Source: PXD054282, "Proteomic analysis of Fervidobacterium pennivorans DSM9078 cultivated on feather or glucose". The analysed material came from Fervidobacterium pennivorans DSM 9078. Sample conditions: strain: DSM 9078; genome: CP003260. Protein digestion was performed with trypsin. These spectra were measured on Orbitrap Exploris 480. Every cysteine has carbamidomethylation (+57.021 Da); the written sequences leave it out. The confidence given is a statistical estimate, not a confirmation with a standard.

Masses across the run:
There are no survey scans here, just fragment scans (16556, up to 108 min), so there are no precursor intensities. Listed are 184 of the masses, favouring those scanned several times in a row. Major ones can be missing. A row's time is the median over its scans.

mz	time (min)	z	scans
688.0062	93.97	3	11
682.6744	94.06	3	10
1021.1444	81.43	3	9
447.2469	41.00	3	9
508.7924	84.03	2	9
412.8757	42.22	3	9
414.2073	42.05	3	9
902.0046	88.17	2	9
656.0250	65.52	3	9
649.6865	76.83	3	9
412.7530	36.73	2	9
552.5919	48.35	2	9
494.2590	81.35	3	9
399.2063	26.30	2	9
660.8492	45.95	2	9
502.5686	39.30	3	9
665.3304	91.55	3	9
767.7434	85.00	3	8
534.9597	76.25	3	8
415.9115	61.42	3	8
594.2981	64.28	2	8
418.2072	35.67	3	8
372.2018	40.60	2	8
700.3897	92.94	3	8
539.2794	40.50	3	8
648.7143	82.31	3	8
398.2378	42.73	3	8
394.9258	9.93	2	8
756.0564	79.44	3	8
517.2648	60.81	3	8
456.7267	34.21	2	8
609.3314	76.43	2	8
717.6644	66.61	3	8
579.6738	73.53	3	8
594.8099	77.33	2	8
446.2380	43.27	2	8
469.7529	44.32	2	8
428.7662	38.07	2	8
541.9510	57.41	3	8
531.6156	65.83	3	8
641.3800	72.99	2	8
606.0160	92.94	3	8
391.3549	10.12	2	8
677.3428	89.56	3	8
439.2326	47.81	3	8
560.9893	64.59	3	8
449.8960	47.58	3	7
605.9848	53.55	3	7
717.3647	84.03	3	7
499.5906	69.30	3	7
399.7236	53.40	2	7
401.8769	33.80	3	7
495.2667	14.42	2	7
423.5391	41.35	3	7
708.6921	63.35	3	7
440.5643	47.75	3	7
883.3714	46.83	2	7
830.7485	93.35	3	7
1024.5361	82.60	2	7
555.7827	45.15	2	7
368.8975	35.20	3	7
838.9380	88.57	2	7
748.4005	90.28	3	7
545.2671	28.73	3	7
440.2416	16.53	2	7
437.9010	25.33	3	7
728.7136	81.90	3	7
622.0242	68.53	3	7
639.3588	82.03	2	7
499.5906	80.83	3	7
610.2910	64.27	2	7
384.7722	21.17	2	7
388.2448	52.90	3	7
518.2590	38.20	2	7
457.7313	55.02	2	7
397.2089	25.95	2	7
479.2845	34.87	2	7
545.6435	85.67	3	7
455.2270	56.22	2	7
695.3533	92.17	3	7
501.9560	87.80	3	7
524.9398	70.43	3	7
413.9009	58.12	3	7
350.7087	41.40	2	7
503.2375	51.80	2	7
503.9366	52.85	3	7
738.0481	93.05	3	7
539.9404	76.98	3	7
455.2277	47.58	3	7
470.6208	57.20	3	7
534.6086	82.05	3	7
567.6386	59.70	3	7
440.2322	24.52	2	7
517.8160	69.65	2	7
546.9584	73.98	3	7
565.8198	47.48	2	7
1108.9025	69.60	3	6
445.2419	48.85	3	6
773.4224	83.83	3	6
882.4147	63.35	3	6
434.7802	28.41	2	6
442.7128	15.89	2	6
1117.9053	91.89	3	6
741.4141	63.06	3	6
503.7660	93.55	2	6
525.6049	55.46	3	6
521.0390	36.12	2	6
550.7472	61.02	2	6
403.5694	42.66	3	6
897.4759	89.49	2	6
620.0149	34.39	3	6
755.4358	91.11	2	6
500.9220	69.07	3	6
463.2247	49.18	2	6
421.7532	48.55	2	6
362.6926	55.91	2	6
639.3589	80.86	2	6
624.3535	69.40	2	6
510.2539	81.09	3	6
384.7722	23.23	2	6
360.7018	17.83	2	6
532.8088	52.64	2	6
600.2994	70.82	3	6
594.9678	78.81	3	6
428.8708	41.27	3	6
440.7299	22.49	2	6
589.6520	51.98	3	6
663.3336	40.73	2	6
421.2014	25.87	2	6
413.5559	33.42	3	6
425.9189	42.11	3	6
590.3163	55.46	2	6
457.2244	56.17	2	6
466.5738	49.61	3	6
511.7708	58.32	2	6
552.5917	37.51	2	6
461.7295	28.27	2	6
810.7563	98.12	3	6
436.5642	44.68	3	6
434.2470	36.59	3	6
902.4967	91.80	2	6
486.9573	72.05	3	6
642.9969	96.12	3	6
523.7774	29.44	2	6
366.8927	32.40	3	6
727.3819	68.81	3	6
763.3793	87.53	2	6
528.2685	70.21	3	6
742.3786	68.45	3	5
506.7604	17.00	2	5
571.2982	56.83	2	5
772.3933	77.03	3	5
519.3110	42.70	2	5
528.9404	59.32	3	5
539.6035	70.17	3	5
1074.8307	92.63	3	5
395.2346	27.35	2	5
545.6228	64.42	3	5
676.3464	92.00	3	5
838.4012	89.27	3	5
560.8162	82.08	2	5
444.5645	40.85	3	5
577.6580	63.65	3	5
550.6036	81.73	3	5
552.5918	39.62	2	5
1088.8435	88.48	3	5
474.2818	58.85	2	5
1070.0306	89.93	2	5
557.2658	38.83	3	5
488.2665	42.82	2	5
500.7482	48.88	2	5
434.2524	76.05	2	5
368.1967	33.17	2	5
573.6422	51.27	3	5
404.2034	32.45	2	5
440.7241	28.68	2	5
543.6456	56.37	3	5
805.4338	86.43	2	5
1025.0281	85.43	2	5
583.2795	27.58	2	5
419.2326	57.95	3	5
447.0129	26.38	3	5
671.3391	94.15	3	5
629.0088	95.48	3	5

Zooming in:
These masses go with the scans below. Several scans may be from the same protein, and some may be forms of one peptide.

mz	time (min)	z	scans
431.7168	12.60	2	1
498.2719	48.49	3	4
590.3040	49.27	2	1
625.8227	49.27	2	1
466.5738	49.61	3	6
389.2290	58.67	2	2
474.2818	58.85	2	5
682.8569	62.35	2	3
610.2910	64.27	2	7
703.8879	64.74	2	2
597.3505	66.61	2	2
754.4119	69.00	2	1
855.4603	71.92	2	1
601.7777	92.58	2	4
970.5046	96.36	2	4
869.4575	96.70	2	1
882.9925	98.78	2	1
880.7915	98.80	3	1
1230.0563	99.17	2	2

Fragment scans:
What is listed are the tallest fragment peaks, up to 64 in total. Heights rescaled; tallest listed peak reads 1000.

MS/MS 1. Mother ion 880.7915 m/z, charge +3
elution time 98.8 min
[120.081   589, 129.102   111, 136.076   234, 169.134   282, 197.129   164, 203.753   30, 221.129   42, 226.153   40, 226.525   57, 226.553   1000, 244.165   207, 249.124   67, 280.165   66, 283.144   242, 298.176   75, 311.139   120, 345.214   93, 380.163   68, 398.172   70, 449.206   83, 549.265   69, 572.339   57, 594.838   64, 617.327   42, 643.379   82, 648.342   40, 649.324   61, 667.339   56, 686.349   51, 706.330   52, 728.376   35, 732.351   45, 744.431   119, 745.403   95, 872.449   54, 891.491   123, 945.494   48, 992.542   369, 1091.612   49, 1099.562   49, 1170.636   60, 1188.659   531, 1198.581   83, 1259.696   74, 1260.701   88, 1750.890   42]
Peak identities: 244.17 (y2+) | 345.21 (y3+) | 572.34 (y5+) | 643.38 (y6+) | 744.43 (y7+) | 891.49 (y8+) | 992.54 (y9+) | 1091.61 (y10+) | 1188.66 (y11+) | 594.84 (y11++) | 1259.70 (y12+) | 311.14 (b2+) | 398.17 (b3+) | 667.34 (b6+) | 129.10 (y1-H2O+) | 226.15 (y2-H2O+) | 1170.64 (y11-H2O+) | 745.40 (y14-H2O++) | 380.16 (b3-H2O+) | 283.14 (a2+) | 169.13 (internal PV-CO) | 197.13 (internal PV) | 221.13 (internal TF-CO) | 249.12 (internal TF) | 280.17 (internal PVT-H2O) | 298.18 (internal PVT) | 617.33 (internal PVTFTA) | 120.08 (imm F) | 136.08 (imm Y) | 1260.70 (y12+ 13C)
Best candidate: YFSLGVTYTTTFAPVTFTAQVTPK, probability 0.99

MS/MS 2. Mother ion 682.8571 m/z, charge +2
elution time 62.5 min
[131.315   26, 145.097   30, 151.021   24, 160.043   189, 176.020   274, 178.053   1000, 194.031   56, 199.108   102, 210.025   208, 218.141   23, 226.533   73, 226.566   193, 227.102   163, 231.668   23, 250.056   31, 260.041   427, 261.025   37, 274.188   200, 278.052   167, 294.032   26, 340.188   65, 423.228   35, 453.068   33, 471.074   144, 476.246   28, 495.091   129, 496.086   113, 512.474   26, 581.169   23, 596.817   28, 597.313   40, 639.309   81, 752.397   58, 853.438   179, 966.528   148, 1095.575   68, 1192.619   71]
Peak identities: 274.19 (y2+) | 476.25 (y4+) | 639.31 (y5+) | 752.40 (y6+) | 853.44 (y7+) | 966.53 (y8+) | 1095.58 (y9+) | 1192.62 (y10+) | 596.82 (y10++) | 145.10 (a2+) | 597.31 (y10++ 13C)
Best candidate: ATPELTLYSDVR, probability 0.99

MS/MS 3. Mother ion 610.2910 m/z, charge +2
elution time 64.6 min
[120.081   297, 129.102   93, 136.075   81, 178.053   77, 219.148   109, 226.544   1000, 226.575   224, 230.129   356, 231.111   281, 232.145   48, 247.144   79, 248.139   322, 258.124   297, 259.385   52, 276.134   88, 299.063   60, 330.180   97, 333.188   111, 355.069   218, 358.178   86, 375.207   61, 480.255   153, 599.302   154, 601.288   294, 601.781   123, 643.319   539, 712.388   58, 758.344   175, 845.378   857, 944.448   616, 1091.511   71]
Peak identities: 333.19 (y3+) | 480.26 (y4+) | 643.32 (y5+) | 758.34 (y6+) | 845.38 (y7+) | 944.45 (y8+) | 1091.51 (y9+) | 276.13 (b2+) | 375.21 (b3+) | 258.12 (b2-H2O+) | 358.18 (b3-NH3+) | 248.14 (a2+) | 601.29 (precursor-H2O++) | 601.78 (precursor-NH3++) | 219.15 (internal FV-CO) | 247.14 (internal FV) | 120.08 (imm F) | 136.08 (imm Y)
Best candidate: QFVSDYFTGR, probability 0.99

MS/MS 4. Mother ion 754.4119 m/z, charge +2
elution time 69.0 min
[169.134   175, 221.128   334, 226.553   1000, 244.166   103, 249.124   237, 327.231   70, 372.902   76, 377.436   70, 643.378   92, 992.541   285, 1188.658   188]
Compared with scan 1, the neutral mass is about 1132.54 Da lighter. Shared peaks include scan 1's y2+, y6+, y9+ and y11+.
Peak identities: 244.17 (y2+) | 643.38 (y6+) | 992.54 (y9+) | 1188.66 (y11+) | 249.12 (b2+) | 221.13 (a2+)
Best candidate: TFAPVTFTAQVTPK, probability 0.90

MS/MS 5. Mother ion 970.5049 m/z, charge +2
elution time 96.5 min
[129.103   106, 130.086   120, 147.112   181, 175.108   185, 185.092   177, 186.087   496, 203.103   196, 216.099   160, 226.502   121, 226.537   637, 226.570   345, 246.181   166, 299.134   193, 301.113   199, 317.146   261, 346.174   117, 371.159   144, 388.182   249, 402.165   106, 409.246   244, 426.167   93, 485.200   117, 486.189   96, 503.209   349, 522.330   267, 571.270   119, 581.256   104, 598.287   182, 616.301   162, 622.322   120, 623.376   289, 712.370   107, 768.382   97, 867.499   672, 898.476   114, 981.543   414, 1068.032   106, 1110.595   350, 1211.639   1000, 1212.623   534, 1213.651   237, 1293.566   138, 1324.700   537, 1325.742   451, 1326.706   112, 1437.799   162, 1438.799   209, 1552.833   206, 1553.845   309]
Peak identities: 147.11 (y1+) | 246.18 (y2+) | 409.25 (y3+) | 522.33 (y4+) | 623.38 (y5+) | 867.50 (y7+) | 981.54 (y8+) | 1110.60 (y9+) | 1211.64 (y10+) | 1324.70 (y11+) | 1437.80 (y12+) | 1552.83 (y13+) | 203.10 (b2+) | 317.15 (b3+) | 388.18 (b4+) | 503.21 (b5+) | 616.30 (b6+) | 129.10 (y1-H2O+) | 130.09 (y1-NH3+) | 185.09 (b2-H2O+) | 299.13 (b3-H2O+) | 371.16 (b4-NH3+) | 485.20 (b5-H2O+) | 486.19 (b5-NH3+) | 598.29 (b6-H2O+) | 175.11 (a2+) | 186.09 (internal NA) | 216.10 (internal TN) | 301.11 (internal NAD) | 346.17 (internal PFT) | 402.17 (internal TNAD) | 622.32 (internal PFTLY) | 1438.80 (y12+ 13C) | 1553.85 (y13+ 13C)
Best candidate: TTNADLLTENPFTLYVK, probability 0.99

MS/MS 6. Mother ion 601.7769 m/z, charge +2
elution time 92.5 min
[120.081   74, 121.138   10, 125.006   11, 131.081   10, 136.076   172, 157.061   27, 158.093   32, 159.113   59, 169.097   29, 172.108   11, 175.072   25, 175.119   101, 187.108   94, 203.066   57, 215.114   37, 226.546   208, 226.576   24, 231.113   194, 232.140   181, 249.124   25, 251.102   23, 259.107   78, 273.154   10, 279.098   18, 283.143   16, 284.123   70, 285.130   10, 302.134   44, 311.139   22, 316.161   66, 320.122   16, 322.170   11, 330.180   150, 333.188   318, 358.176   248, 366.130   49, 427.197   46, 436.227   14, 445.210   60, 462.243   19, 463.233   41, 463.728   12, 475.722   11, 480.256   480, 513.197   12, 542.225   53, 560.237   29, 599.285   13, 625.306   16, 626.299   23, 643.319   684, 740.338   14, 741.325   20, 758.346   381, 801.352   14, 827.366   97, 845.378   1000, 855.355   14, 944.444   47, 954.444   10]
Against scan 3, this peptide measures about 17.03 Da lighter. Recurring here: that scan's y3+, y4+, y5+, y6+, y7+ and y8+. Moved by the same mass: scan 3's b2+ to 259.11, b3+ to 358.18.
Peak identities: 175.12 (y1+) | 232.14 (y2+) | 333.19 (y3+) | 480.26 (y4+) | 643.32 (y5+) | 758.35 (y6+) | 845.38 (y7+) | 944.44 (y8+) | 259.11 (b2+) | 358.18 (b3+) | 445.21 (b4+) | 560.24 (b5+) | 158.09 (y1-NH3+) | 215.11 (y2-NH3+) | 316.16 (y3-NH3+) | 462.24 (y4-H2O+) | 463.23 (y4-NH3+) | 625.31 (y5-H2O+) | 626.30 (y5-NH3+) | 740.34 (y6-H2O+) | 741.33 (y6-NH3+) | 827.37 (y7-H2O+) | 427.20 (b4-H2O+) | 542.23 (b5-H2O+) | 231.11 (a2+) | 330.18 (a3+) | 159.11 (internal VS-CO) | 169.10 (internal VS-H2O) | 175.07 (internal SD-CO) | 187.11 (internal VS) | 203.07 (internal SD) | 249.12 (internal FT) | 251.10 (internal DY-CO) | 279.10 (internal DY) | 283.14 (internal YF-CO) | 284.12 (internal VSD-H2O) | 302.13 (internal VSD) | 311.14 (internal YF) | 366.13 (internal SDY) | 513.20 (internal SDYF) | 120.08 (imm F) | 136.08 (imm Y)
Best candidate: (pyro)-QFVSDYFTGR, probability 0.99

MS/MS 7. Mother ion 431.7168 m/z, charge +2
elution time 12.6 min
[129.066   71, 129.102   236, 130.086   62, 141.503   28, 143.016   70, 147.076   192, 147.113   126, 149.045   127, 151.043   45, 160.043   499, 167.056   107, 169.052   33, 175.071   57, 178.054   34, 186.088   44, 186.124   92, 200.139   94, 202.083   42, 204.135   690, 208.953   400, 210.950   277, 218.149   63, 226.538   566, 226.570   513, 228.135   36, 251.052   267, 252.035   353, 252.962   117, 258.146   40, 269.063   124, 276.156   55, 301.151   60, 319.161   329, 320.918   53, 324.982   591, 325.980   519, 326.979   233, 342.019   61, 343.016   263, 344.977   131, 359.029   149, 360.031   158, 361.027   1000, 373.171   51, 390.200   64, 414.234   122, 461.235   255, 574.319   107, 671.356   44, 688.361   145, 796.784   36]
Peak identities: 147.11 (y1+) | 276.16 (y2+) | 390.20 (y3+) | 461.24 (y4+) | 574.32 (y5+) | 688.36 (y6+) | 175.07 (b2+) | 129.10 (y1-H2O+) | 130.09 (y1-NH3+) | 258.15 (y2-H2O+) | 373.17 (y3-NH3+) | 147.08 (a2+)
Best candidate: SSNIANEK, probability 0.90

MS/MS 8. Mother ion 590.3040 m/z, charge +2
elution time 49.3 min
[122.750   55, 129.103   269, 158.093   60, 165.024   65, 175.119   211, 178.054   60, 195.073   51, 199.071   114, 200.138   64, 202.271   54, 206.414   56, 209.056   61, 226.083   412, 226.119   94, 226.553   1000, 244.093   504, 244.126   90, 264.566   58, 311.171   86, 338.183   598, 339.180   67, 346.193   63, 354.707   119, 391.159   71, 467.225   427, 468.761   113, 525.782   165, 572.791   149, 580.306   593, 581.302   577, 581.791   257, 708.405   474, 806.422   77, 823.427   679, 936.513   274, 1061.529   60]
Peak identities: 175.12 (y1+) | 338.18 (y2+) | 467.23 (y3+) | 580.31 (y4+) | 708.41 (y5+) | 354.71 (y5++) | 823.43 (y6+) | 936.51 (y7+) | 468.76 (y7++) | 525.78 (y8++) | 244.09 (b2+) | 158.09 (y1-NH3+) | 346.19 (y5-NH3++) | 226.08 (b2-H2O+) | 581.30 (precursor-H2O++) | 581.79 (precursor-NH3++)
Best candidate: ENLDKLEYR, probability 0.99

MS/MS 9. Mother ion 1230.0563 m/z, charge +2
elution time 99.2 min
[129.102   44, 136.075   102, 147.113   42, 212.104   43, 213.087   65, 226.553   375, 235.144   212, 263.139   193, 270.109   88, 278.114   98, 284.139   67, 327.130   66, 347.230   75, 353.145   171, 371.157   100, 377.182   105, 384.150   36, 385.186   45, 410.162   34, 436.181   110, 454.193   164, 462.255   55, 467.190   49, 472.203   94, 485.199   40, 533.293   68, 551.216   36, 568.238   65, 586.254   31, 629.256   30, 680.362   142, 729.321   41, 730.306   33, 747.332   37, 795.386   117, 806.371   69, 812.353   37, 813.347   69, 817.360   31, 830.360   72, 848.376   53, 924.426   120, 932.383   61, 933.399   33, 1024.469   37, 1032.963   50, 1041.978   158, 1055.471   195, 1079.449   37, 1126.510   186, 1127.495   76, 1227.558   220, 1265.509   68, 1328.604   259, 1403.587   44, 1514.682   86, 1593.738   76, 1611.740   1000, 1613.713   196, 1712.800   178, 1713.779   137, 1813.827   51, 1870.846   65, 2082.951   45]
Peak identities: 147.11 (y1+) | 347.23 (y3+) | 462.26 (y4+) | 533.29 (y5+) | 680.36 (y6+) | 795.39 (y7+) | 924.43 (y8+) | 1055.47 (y9+) | 1126.51 (y10+) | 1227.56 (y11+) | 1328.60 (y12+) | 1514.68 (y13+) | 1611.74 (y14+) | 806.37 (y14++) | 1712.80 (y15+) | 1813.83 (y16+) | 1870.85 (y17+) | 2082.95 (y19+) | 1041.98 (y19++) | 263.14 (b2+) | 377.18 (b3+) | 747.33 (b7+) | 848.38 (b8+) | 129.10 (y1-H2O+) | 1593.74 (y14-H2O+) | 1032.96 (y19-H2O++) | 629.26 (b6-NH3+) | 729.32 (b7-H2O+) | 730.31 (b7-NH3+) | 830.36 (b8-H2O+) | 235.14 (a2+) | 212.10 (internal NP) | 213.09 (internal PD) | 270.11 (internal PDG) | 278.11 (internal YN) | 284.14 (internal PW) | 327.13 (internal NPD) | 371.16 (internal PDGT) | 384.15 (internal NPDG) | 385.19 (internal TPW) | 472.20 (internal PDGTT) | 136.08 (imm Y)
Best candidate: VYNPDGTTPWTTAMEDFADSLK, probability 0.99

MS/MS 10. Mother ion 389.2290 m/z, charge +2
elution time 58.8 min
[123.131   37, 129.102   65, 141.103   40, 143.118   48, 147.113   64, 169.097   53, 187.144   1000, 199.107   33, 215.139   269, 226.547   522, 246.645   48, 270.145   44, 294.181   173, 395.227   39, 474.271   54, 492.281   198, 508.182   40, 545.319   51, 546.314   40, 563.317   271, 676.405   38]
Peak identities: 147.11 (y1+) | 294.18 (y2+) | 395.23 (y3+) | 492.28 (y4+) | 246.65 (y4++) | 563.32 (y5+) | 676.41 (y6+) | 215.14 (b2+) | 129.10 (y1-H2O+) | 474.27 (y4-H2O+) | 187.14 (a2+) | 141.10 (internal AP-CO) | 169.10 (internal AP) | 199.11 (internal PT) | 270.15 (internal APT)
Best candidate: TLAPTFK, probability 0.99

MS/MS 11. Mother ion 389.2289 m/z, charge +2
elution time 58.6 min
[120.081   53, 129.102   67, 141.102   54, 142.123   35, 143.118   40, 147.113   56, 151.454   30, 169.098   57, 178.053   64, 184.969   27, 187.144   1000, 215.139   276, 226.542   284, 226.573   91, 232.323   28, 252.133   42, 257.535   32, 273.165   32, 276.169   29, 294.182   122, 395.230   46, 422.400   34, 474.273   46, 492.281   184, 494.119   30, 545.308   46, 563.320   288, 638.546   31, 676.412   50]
Same precursor as scan 10 and at about the same time. The peaks in common include scan 10's b2+, y1+, y2+, y3+, y4+ and y5+.
Peak identities: 147.11 (y1+) | 294.18 (y2+) | 395.23 (y3+) | 492.28 (y4+) | 563.32 (y5+) | 215.14 (b2+) | 129.10 (y1-H2O+) | 276.17 (y2-H2O+) | 474.27 (y4-H2O+) | 545.31 (y5-H2O+) | 187.14 (a2+) | 141.10 (internal AP-CO) | 169.10 (internal AP) | 120.08 (imm F)
Best candidate: TLAPTFK, probability 0.99

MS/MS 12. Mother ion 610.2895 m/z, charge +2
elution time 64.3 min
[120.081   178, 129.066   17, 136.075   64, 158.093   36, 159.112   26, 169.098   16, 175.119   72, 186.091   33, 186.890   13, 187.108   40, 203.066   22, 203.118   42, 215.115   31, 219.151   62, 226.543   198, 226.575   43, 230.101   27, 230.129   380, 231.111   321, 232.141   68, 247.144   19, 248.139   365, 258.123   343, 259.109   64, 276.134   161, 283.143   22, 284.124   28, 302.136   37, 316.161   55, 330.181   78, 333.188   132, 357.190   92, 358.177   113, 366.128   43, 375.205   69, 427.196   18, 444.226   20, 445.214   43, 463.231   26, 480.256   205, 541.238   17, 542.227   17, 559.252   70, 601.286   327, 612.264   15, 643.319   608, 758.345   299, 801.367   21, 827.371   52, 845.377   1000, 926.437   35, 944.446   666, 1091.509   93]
Same precursor as scan 3 and at about the same time. The peaks in common include that scan's b3+, y3+, y4+, y5+, y6+, y7+, y8+ and y9+.
Peak identities: 175.12 (y1+) | 232.14 (y2+) | 333.19 (y3+) | 480.26 (y4+) | 643.32 (y5+) | 758.35 (y6+) | 845.38 (y7+) | 944.45 (y8+) | 1091.51 (y9+) | 276.13 (b2+) | 375.21 (b3+) | 158.09 (y1-NH3+) | 215.12 (y2-NH3+) | 316.16 (y3-NH3+) | 463.23 (y4-NH3+) | 827.37 (y7-H2O+) | 926.44 (y8-H2O+) | 258.12 (b2-H2O+) | 259.11 (b2-NH3+) | 357.19 (b3-H2O+) | 358.18 (b3-NH3+) | 444.23 (b4-H2O+) | 559.25 (b5-H2O+) | 248.14 (a2+) | 601.29 (precursor-H2O++) | 159.11 (internal VS-CO) | 169.10 (internal VS-H2O) | 187.11 (internal VS) | 203.07 (internal SD) | 219.15 (internal FV-CO) | 247.14 (internal FV) | 284.12 (internal VSD-H2O) | 302.14 (internal VSD) | 366.13 (internal SDY) | 120.08 (imm F) | 136.08 (imm Y)
Best candidate: QFVSDYFTGR, probability 0.99

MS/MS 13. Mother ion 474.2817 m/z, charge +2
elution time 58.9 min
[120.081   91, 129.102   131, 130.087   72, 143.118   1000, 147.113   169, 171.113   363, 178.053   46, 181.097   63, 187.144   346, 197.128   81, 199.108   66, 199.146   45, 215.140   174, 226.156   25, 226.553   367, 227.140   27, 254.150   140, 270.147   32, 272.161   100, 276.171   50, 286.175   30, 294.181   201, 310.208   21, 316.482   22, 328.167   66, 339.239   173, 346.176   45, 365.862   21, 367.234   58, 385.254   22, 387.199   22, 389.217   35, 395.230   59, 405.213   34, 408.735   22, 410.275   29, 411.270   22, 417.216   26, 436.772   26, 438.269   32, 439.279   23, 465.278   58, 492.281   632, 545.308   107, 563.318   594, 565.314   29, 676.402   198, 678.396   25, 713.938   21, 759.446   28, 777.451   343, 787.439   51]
Relative to scan 10, the neutral mass is about 170.11 Da heavier. The peaks in common include scan 10's y1+, y2+, y3+, y4+, y5+ and y6+.
Peak identities: 147.11 (y1+) | 294.18 (y2+) | 395.23 (y3+) | 492.28 (y4+) | 563.32 (y5+) | 676.40 (y6+) | 777.45 (y7+) | 171.11 (b2+) | 272.16 (b3+) | 129.10 (y1-H2O+) | 130.09 (y1-NH3+) | 276.17 (y2-H2O+) | 545.31 (y5-H2O+) | 759.45 (y7-H2O+) | 254.15 (b3-H2O+) | 367.23 (b4-H2O+) | 438.27 (b5-H2O+) | 143.12 (a2+) | 465.28 (precursor-H2O++) | 181.10 (internal PT-H2O) | 187.14 (internal LT-CO) | 197.13 (internal LT-H2O) | 199.11 (internal PT) | 215.14 (internal LT) | 270.15 (internal APT) | 286.18 (internal TLA) | 328.17 (internal PTF-H2O) | 346.18 (internal PTF) | 417.22 (internal APTF) | 120.08 (imm F)
Best candidate: GLTLAPTFK, probability 0.99

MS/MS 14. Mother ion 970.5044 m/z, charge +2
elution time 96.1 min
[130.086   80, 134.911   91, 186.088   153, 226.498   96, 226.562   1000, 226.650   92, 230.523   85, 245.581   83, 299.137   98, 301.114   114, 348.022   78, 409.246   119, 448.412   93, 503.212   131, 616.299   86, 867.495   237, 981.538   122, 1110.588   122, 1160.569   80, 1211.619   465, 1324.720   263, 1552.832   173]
The same precursor as scan 5 and at about the same time. The peaks in common include that scan's b5+, b6+, y3+, y7+, y8+, y9+, y11+ and y13+.
Peak identities: 409.25 (y3+) | 867.50 (y7+) | 981.54 (y8+) | 1110.59 (y9+) | 1324.72 (y11+) | 1552.83 (y13+) | 503.21 (b5+) | 616.30 (b6+) | 130.09 (y1-NH3+) | 299.14 (b3-H2O+) | 186.09 (internal NA) | 301.11 (internal NAD)
Best candidate: TTNADLLTENPFTLYVK, probability 0.99

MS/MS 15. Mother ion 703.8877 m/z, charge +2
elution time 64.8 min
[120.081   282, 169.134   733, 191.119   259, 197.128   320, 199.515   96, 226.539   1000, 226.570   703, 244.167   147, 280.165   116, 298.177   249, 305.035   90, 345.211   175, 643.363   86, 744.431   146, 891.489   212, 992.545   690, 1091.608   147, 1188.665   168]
Relative to scan 4, the neutral mass is about 101.05 Da lighter. Recurring here: that scan's y2+, y9+ and y11+.
Peak identities: 244.17 (y2+) | 345.21 (y3+) | 744.43 (y7+) | 891.49 (y8+) | 992.55 (y9+) | 1091.61 (y10+) | 1188.67 (y11+) | 191.12 (a2+) | 280.17 (internal PVT-H2O) | 298.18 (internal PVT) | 120.08 (imm F)
Best candidate: FAPVTFTAQVTPK, probability 0.99

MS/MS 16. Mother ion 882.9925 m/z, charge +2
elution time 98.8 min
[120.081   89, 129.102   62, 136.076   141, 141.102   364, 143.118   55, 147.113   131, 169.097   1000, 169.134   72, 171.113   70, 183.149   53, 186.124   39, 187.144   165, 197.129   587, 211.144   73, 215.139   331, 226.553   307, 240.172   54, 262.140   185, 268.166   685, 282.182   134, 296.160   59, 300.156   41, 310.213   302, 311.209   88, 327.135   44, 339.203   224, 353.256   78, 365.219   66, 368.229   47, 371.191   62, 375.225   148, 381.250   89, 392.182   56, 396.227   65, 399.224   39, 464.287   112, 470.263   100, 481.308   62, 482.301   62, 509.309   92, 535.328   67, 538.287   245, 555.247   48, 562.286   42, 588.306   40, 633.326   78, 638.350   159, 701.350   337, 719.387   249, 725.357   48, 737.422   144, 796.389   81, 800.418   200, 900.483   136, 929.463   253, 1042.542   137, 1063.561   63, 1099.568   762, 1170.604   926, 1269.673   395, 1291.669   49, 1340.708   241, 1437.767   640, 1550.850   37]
Peak identities: 147.11 (y1+) | 262.14 (y2+) | 375.23 (y3+) | 538.29 (y4+) | 701.35 (y5+) | 800.42 (y6+) | 929.46 (y7+) | 1042.54 (y8+) | 1099.57 (y9+) | 1170.60 (y10+) | 1269.67 (y11+) | 1340.71 (y12+) | 1437.77 (y13+) | 719.39 (y13++) | 1550.85 (y14+) | 215.14 (b2+) | 129.10 (y1-H2O+) | 197.13 (b2-H2O+) | 310.21 (b3-H2O+) | 187.14 (a2+) | 141.10 (internal PA-CO) | 143.12 (internal AV-CO) | 169.10 (internal PA) | 171.11 (internal AV) | 183.15 (internal LP-CO) | 211.14 (internal LP) | 268.17 (internal PAV) | 282.18 (internal LPA) | 300.16 (internal GLE) | 327.14 (internal YY) | 339.20 (internal PAVA) | 371.19 (internal AGLE) | 381.25 (internal LPAV) | 392.18 (internal EVY) | 396.23 (internal PAVAG) | 399.22 (internal GLEV) | 509.31 (internal PAVAGL) | 555.25 (internal EVYY) | 136.08 (imm Y)
Best candidate: LTLPAVAGLEVYYLDK, probability 0.99

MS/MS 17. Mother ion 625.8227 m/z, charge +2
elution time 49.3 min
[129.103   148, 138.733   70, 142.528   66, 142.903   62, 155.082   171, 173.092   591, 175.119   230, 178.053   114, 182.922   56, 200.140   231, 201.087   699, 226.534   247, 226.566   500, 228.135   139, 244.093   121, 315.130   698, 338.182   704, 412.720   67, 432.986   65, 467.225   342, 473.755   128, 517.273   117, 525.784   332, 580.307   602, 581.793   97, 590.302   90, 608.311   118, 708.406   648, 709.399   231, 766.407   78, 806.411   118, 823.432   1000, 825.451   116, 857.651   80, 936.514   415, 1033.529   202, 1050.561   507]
Relative to scan 8, the neutral mass is about 71.04 Da heavier. The peaks in common include scan 8's y1+, y2+, y3+, y4+, y5+, y6+, y7+ and y8++. Moved by the same mass: that scan's b2+ to 315.13 (b3+ here).
Peak identities: 175.12 (y1+) | 338.18 (y2+) | 467.23 (y3+) | 580.31 (y4+) | 708.41 (y5+) | 823.43 (y6+) | 936.51 (y7+) | 1050.56 (y8+) | 525.78 (y8++) | 590.30 (y9++) | 201.09 (b2+) | 315.13 (b3+) | 806.41 (y6-NH3+) | 1033.53 (y8-NH3+) | 517.27 (y8-NH3++) | 581.79 (y9-NH3++) | 766.41 (b7-H2O+) | 173.09 (a2+) | 200.14 (internal NL-CO) | 228.14 (internal NL) | 244.09 (internal EN)
Best candidate: AENLDKLEYR, probability 0.99

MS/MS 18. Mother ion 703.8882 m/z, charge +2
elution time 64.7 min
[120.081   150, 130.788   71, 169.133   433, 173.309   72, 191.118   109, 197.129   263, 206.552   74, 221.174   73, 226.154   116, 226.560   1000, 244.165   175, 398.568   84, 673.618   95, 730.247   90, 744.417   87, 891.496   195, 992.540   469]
The same precursor as scan 15 and at about the same time. Shared peaks include that scan's y2+, y7+, y8+ and y9+.
Peak identities: 244.17 (y2+) | 744.42 (y7+) | 891.50 (y8+) | 992.54 (y9+) | 226.15 (y2-H2O+) | 191.12 (a2+) | 120.08 (imm F)
Best candidate: FAPVTFTAQVTPK, probability 0.90

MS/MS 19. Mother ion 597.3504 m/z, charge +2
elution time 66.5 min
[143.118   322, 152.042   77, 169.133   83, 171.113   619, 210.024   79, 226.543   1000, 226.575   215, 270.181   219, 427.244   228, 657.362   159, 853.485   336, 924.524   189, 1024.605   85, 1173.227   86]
Peak identities: 657.36 (y5+) | 853.49 (y7+) | 427.24 (y7++) | 924.52 (y8+) | 171.11 (b2+) | 270.18 (b3+) | 143.12 (a2+)
Best candidate: VAVAPVTFYVK, probability 0.90

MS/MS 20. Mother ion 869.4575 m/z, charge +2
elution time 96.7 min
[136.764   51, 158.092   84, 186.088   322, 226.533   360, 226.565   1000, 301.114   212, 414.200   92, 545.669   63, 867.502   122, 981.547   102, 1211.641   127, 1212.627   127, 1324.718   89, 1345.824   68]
Against scan 14, this peptide measures about 202.09 Da lighter. The peaks in common include that scan's y7+, y8+ and y11+. Shifted by that mass: that scan's b5+ to 301.11 (b3+ here), b6+ to 414.20 (b4+ here).
Peak identities: 867.50 (y7+) | 981.55 (y8+) | 1211.64 (y10+) | 1324.72 (y11+) | 186.09 (b2+) | 301.11 (b3+) | 414.20 (b4+) | 158.09 (a2+)
Best candidate: NADLLTENPFTLYVK, probability 0.90

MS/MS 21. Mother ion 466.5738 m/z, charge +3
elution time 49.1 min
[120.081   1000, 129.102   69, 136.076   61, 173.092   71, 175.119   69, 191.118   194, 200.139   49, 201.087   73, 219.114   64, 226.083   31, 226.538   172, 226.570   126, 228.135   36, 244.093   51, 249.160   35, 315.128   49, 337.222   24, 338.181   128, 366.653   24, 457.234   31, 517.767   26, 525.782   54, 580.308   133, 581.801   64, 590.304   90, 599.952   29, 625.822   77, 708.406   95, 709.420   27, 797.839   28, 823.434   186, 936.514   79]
Relative to scan 17, the neutral mass is about 147.07 Da heavier. Recurring here: scan 17's y1+, y2+, y4+, y5+, y6+, y7+, y8++ and y9++.
Peak identities: 175.12 (y1+) | 338.18 (y2+) | 580.31 (y4+) | 708.41 (y5+) | 823.43 (y6+) | 936.51 (y7+) | 525.78 (y8++) | 590.30 (y9++) | 625.82 (y10++) | 219.11 (b2+) | 191.12 (a2+) | 173.09 (internal AE-CO) | 200.14 (internal NL-CO) | 201.09 (internal AE) | 226.08 (internal EN-H2O) | 228.14 (internal NL) | 244.09 (internal EN) | 315.13 (internal AEN) | 120.08 (imm F) | 136.08 (imm Y)
Best candidate: FAENLDKLEYR, probability 0.99

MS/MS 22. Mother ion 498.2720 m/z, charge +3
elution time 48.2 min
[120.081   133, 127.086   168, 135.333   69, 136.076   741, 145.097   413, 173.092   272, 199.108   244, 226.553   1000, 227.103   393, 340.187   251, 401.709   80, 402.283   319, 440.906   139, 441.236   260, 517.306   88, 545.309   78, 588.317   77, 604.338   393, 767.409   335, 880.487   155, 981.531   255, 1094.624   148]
Relative to scan 2, this peptide measures about 128.09 Da heavier. Shifted by that mass: scan 2's y2+ to 402.28 (y3+ here), y4+ to 604.34 (y5+ here), y5+ to 767.41 (y6+ here), y6+ to 880.49 (y7+ here), y7+ to 981.53 (y8+ here).
Peak identities: 402.28 (y3+) | 517.31 (y4+) | 604.34 (y5+) | 767.41 (y6+) | 880.49 (y7+) | 981.53 (y8+) | 1094.62 (y9+) | 440.91 (y11+++) | 173.09 (b2+) | 145.10 (a2+) | 199.11 (internal TP) | 227.10 (internal PE) | 340.19 (internal PEL) | 441.24 (internal TPEL) | 136.08 (imm Y)
Best candidate: ATPELTLYSDVRK, probability 0.99

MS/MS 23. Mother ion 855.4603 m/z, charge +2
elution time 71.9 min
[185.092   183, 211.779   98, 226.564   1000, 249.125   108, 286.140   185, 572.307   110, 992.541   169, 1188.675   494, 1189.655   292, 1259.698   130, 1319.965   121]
Against scan 1, this peptide measures about 930.45 Da lighter. Recurring here: scan 1's y9+, y11+ and y12+.
Peak identities: 992.54 (y9+) | 1188.68 (y11+) | 1259.70 (y12+) | 185.09 (b2-H2O+) | 286.14 (b3-H2O+) | 249.13 (internal TF)
Best candidate: TTTFAPVTFTAQVTPK, probability 0.60

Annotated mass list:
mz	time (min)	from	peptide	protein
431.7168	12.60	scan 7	SSNIANEK	Uncharacterized protein (H9UEN0)
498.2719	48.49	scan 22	ATPELTLYSDVRK	Uncharacterized protein (H9UEN0)
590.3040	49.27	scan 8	ENLDKLEYR	Uncharacterized protein (H9UEN0)
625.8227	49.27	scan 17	AENLDKLEYR	Uncharacterized protein (H9UEN0)
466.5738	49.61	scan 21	FAENLDKLEYR	Uncharacterized protein (H9UEN0)
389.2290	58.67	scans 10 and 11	TLAPTFK	Uncharacterized protein (H9UEN0)
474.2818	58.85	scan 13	GLTLAPTFK	Uncharacterized protein (H9UEN0)
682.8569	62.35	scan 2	ATPELTLYSDVR	Uncharacterized protein (H9UEN0)
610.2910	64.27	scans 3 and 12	QFVSDYFTGR	Uncharacterized protein (H9UEN0)
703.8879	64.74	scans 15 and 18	FAPVTFTAQVTPK	Uncharacterized protein (H9UEN0)
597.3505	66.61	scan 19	VAVAPVTFYVK	Uncharacterized protein (H9UEN0)
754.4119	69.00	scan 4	TFAPVTFTAQVTPK	Uncharacterized protein (H9UEN0)
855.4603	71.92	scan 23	TTTFAPVTFTAQVTPK (uncertain)	Uncharacterized protein (H9UEN0), if the peptide is right
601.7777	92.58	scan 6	(pyro)-QFVSDYFTGR	Uncharacterized protein (H9UEN0)
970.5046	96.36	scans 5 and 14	TTNADLLTENPFTLYVK	Uncharacterized protein (H9UEN0)
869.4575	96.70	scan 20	NADLLTENPFTLYVK	Uncharacterized protein (H9UEN0)
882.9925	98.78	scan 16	LTLPAVAGLEVYYLDK	Uncharacterized protein (H9UEN0)
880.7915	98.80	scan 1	YFSLGVTYTTTFAPVTFTAQVTPK	Uncharacterized protein (H9UEN0)
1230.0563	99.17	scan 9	VYNPDGTTPWTTAMEDFADSLK	Uncharacterized protein (H9UEN0)

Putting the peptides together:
- Scans 1, 2, 3, 4, 5, 6, 7, 8, 9, 10, 11, 12, 13, 14, 15, 16, 17, 18, 19, 20, 21 and 22: 17 peptides of Uncharacterized protein (Ferpe_1924, H9UEN0). These scans cover residues 107-154, 240-291, 312-339 and 375-387 of its 445 residues. Scan 23 may belong here too.